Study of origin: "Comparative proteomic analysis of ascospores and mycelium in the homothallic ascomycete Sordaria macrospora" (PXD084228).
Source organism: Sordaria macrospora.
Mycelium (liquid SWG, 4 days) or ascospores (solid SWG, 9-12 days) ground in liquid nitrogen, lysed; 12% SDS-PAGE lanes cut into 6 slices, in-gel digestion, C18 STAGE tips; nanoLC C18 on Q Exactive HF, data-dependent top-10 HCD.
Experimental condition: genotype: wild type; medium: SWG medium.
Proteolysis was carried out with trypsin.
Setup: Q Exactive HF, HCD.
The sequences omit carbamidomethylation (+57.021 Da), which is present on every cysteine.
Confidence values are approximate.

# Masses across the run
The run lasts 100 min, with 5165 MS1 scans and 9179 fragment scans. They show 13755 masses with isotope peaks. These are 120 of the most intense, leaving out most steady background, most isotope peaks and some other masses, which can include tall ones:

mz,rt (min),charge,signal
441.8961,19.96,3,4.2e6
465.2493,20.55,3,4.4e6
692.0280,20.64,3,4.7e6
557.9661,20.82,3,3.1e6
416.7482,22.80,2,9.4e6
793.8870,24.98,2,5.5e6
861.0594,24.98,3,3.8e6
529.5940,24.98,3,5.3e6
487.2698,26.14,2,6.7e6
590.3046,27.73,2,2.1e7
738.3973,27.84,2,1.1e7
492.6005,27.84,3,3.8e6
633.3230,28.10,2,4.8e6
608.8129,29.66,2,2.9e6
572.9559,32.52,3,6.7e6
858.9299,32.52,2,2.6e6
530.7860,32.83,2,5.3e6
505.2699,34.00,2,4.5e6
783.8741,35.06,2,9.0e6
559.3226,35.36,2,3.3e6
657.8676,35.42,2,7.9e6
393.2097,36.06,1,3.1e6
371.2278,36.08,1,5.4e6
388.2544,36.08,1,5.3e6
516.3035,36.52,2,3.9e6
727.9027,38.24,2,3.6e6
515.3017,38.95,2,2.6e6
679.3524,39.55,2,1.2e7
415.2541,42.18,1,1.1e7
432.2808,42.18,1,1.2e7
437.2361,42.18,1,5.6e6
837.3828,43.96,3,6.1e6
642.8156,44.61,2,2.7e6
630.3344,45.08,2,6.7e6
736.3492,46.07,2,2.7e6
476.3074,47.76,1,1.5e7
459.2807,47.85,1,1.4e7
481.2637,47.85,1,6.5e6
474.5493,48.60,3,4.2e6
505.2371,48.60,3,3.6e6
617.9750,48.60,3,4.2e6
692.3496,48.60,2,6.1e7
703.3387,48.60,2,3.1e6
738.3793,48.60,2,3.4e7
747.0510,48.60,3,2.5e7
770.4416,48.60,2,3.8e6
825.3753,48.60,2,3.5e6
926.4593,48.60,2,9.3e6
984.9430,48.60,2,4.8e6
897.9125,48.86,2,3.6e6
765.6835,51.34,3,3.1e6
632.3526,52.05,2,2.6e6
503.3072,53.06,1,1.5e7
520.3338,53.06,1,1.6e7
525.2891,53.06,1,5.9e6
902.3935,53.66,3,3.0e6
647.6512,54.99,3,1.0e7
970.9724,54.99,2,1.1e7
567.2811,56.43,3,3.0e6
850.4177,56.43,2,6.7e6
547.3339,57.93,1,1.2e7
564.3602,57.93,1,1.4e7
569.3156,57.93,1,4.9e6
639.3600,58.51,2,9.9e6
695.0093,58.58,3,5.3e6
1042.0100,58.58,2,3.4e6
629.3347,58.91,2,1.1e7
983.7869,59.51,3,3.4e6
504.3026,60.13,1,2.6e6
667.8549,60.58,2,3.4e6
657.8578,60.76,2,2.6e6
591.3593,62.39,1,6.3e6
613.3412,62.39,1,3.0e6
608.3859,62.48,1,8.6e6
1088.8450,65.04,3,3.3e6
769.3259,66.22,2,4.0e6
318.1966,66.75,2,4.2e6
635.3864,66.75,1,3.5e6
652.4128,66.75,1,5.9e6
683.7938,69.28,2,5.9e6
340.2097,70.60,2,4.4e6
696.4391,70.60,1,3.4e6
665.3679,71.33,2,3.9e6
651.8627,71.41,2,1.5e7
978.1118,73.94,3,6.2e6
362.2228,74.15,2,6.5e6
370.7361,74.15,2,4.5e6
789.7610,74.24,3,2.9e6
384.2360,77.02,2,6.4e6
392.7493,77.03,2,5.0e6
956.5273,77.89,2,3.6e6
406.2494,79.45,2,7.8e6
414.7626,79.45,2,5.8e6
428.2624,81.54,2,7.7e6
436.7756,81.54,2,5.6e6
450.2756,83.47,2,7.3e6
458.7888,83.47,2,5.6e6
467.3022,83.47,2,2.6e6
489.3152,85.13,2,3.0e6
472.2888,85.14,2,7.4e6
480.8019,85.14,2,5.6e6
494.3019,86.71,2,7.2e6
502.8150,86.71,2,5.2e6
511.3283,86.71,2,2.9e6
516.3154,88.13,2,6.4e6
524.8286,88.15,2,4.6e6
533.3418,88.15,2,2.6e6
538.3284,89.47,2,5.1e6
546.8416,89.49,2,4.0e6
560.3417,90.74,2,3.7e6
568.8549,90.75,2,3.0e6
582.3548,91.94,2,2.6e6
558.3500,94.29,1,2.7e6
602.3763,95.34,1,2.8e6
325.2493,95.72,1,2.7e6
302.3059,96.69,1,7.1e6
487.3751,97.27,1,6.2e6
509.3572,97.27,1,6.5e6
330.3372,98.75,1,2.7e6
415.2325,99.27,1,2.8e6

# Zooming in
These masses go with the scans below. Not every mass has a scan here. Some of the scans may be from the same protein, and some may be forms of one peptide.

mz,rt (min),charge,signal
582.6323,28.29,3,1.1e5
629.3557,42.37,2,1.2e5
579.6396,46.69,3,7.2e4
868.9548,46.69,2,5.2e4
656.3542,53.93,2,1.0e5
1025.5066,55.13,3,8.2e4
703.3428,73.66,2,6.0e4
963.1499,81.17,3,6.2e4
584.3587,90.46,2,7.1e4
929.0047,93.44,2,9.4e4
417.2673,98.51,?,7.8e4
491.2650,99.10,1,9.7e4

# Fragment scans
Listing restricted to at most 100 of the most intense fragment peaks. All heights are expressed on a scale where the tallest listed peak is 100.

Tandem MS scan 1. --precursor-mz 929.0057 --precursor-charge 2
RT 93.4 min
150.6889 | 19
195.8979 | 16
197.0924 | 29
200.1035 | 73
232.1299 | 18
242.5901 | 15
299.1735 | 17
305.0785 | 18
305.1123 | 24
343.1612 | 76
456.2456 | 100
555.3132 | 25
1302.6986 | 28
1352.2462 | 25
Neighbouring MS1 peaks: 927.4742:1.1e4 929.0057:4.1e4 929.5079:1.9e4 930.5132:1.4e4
Peptide: [Acetyl]-TAQLVASELANLIQESK
Reliability: 0.60
Peak identities: 197.0924: b2-H2O, 200.1035: int. AQ, 299.1735: int. LAN, 343.1612: b3, 456.2456: b4, 555.3132: b5, 1302.6986: y12

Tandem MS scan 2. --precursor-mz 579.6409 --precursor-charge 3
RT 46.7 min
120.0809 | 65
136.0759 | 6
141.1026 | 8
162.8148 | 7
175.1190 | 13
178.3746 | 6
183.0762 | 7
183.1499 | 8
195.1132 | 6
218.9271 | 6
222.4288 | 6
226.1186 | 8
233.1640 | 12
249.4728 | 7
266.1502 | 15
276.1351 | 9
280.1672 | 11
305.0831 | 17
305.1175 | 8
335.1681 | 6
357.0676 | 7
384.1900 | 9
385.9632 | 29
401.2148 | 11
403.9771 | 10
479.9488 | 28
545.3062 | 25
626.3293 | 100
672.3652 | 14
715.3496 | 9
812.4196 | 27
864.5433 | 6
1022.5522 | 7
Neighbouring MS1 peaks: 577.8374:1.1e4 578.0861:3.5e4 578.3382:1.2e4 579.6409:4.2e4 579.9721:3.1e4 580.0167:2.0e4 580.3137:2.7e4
Peptide: SSFQPPAPISVPQPER
Reliability: 0.90
Peak identities: 120.0809: Imm-F, 175.1190: y1, 195.1132: int. PP, 226.1186: int. QP, 266.1502: int. PPA, 276.1351: int. FQ, 384.1900: y3-NH3, 401.2148: y3, 626.3293: y5, 715.3496: b7, 812.4196: y7, 1022.5522: y9

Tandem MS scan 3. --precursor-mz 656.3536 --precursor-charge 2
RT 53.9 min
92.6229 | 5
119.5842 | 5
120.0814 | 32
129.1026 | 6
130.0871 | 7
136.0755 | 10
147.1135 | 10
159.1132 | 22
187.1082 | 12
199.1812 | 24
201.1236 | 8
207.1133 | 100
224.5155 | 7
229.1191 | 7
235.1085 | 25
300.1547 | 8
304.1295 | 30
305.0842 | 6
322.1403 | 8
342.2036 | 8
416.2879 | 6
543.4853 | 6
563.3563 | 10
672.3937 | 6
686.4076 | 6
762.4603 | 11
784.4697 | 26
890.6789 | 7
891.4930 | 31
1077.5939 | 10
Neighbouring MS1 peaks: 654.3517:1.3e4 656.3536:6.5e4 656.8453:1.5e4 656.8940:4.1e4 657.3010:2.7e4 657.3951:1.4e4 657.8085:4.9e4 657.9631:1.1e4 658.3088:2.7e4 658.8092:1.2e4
Peptide: SFSVEAQFLGVK
Reliability: 0.99
Peak identities: 120.0814: Imm-F, 129.1026: y1-H2O, 130.0871: y1-NH3, 147.1135: y1, 159.1132: int. SV-CO, 187.1082: int. SV, 201.1236: int. VE-CO, 207.1133: a2, 229.1191: int. VE, 235.1085: b2, 300.1547: int. VEA, 304.1295: b3-H2O, 322.1403: b3, 416.2879: y4, 563.3563: y5, 762.4603: y7, 891.4930: y8, 1077.5939: y10

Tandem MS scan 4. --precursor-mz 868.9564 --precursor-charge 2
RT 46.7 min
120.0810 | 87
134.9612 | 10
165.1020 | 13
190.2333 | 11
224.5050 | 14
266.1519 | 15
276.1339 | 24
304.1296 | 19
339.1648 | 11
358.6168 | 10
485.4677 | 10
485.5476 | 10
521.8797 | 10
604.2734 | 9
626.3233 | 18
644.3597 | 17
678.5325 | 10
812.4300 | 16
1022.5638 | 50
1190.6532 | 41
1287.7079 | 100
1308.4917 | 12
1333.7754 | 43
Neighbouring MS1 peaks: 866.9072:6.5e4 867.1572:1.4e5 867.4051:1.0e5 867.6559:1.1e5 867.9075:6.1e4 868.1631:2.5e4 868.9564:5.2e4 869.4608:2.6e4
Same neutral mass as scan 2, in a different charge state and at about the same time. Recurring here: scan 2's y5, y7 and y9.
Peptide: SSFQPPAPISVPQPER
Reliability: 0.90
Peak identities: 120.0810: Imm-F, 266.1519: int. PPA, 276.1339: int. FQ, 304.1296: b3-H2O, 626.3233: y5, 644.3597: y12^2, 812.4300: y7, 1022.5638: y9, 1190.6532: y11, 1287.7079: y12

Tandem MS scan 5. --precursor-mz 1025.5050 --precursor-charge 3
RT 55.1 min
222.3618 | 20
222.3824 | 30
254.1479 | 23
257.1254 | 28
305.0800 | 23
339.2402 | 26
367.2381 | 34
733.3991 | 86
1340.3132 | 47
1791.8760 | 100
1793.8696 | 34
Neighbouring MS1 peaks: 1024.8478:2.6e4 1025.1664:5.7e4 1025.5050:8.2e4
Peptide: ANAADDDEPVGLIPNNYIEEAKPVQYAR isolated at M+2
Reliability: 0.60
Peak identities: 254.1479: int. PVG, 257.1254: b3, 733.3991: y6, 1791.8760: y15

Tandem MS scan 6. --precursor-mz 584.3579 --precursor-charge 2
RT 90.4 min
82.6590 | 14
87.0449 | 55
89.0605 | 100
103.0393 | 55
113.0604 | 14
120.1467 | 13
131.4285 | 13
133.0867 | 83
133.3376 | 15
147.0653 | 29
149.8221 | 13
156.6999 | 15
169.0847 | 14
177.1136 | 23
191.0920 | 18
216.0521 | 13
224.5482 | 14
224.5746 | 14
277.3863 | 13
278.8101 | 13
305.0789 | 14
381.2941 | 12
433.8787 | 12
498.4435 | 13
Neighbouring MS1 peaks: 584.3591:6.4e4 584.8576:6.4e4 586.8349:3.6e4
Peptide: no confident match

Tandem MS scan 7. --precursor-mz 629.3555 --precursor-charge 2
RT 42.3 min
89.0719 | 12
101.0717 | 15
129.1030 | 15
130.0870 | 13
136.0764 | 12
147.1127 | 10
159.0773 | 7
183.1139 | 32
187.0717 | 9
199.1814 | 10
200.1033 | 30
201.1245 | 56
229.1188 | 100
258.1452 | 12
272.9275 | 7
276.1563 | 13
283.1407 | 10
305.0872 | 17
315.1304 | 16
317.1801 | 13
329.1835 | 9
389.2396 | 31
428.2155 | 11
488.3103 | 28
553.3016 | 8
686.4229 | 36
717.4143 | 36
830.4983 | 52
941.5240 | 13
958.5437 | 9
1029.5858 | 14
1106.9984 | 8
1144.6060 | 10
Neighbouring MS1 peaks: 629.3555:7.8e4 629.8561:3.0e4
Peptide: LDAQLTQVLEK
Reliability: 0.99
Peak identities: 101.0717: Imm-Q, 129.1030: y1-H2O, 130.0870: y1-NH3, 147.1127: y1, 159.0773: int. DA-CO, 187.0717: int. DA, 200.1033: int. AQ, 201.1245: a2, 229.1188: b2, 258.1452: y2-H2O, 276.1563: y2, 315.1304: int. DAQ, 329.1835: int. TQV, 389.2396: y3, 428.2155: b4, 488.3103: y4, 717.4143: y6, 830.4983: y7, 941.5240: y8-NH3, 958.5437: y8, 1029.5858: y9, 1144.6060: y10

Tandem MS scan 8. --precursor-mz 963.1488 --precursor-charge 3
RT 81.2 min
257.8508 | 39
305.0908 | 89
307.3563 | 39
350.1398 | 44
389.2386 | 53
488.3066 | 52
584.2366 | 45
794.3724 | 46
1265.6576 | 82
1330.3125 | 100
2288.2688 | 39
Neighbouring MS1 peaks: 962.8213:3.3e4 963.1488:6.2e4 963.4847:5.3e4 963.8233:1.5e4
Peptide: AIYDYAPQGEGELTISEGDILYVLEK isolated at M+1
Reliability: 0.55
Peak identities: 389.2386: y3, 488.3066: y4, 794.3724: b7, 1265.6576: y11

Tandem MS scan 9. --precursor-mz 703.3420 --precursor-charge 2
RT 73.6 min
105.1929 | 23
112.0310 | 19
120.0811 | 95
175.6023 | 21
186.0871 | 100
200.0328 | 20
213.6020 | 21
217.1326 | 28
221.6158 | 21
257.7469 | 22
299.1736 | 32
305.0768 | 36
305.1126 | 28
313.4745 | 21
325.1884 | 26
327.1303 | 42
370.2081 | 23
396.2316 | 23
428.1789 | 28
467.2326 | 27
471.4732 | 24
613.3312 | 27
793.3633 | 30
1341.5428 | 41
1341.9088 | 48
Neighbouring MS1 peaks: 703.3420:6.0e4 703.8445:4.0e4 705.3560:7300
Peptide: ANLAAATPDNPFGF
Reliability: 0.90
Peak identities: 120.0811: Imm-F, 186.0871: b2, 299.1736: b3, 327.1303: int. PDN, 370.2081: b4, 428.1789: int. TPDN, 467.2326: y4, 613.3312: b7, 793.3633: y7

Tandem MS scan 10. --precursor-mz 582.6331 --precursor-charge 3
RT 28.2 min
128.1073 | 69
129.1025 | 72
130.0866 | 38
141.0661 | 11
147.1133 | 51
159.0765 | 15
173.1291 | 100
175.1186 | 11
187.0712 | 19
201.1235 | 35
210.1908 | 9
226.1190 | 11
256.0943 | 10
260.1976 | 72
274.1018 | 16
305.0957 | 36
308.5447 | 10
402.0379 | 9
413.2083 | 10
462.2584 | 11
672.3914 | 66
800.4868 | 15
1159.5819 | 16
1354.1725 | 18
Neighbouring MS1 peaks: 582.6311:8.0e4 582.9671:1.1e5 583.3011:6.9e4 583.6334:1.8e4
Peptide: VTGESLDEDKPLSDLK
Reliability: 0.90
Peak identities: 129.1025: y1-H2O, 130.0866: y1-NH3, 141.0661: int. TG-H2O, 147.1133: y1, 159.0765: int. TG, 173.1291: a2, 187.0712: int. GE, 201.1235: b2, 256.0943: int. GES-H2O, 260.1976: y2, 274.1018: int. GES, 462.2584: y4, 672.3914: y6, 800.4868: y7, 1159.5819: y10

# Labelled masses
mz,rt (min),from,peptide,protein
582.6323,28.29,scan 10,VTGESLDEDKPLSDLK,Actin cytoskeleton-regulatory complex protein SLA1 (A0A8S9A407)
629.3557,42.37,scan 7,LDAQLTQVLEK,Biotin carboxylase (A0A8S8ZG96)
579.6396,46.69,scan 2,SSFQPPAPISVPQPER,Actin cytoskeleton-regulatory complex protein SLA1 (A0A8S9A407)
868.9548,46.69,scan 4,SSFQPPAPISVPQPER,Actin cytoskeleton-regulatory complex protein SLA1 (A0A8S9A407)
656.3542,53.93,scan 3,SFSVEAQFLGVK,Actin cytoskeleton-regulatory complex protein SLA1 (A0A8S9A407)
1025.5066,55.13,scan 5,ANAADDDEPVGLIPNNYIEEAKPVQYAR isolated at M+2 (uncertain),"Actin cytoskeleton-regulatory complex protein SLA1 (A0A8S9A407), if the peptide is right"
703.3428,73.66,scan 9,ANLAAATPDNPFGF,Actin cytoskeleton-regulatory complex protein SLA1 (A0A8S9A407)
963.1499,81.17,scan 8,AIYDYAPQGEGELTISEGDILYVLEK isolated at M+1 (uncertain),"Actin cytoskeleton-regulatory complex protein SLA1 (A0A8S9A407), if the peptide is right"
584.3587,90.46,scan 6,unknown,-
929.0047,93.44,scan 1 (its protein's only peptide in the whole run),[Acetyl]-TAQLVASELANLIQESK (uncertain),"MON2 protein (A0A8S8ZKV0), if the peptide is right (rests on one peptide)"
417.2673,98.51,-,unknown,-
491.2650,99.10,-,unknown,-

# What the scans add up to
- Scans 2, 3, 4, 9 and 10: 4 peptides of Actin cytoskeleton-regulatory complex protein SLA1 (SMACR_00471, A0A8S9A407). These scans cover residues 193-208, 564-575, 607-622 and 1161-1174 of its 1174 residues. Scans 5 and 8 may belong here too.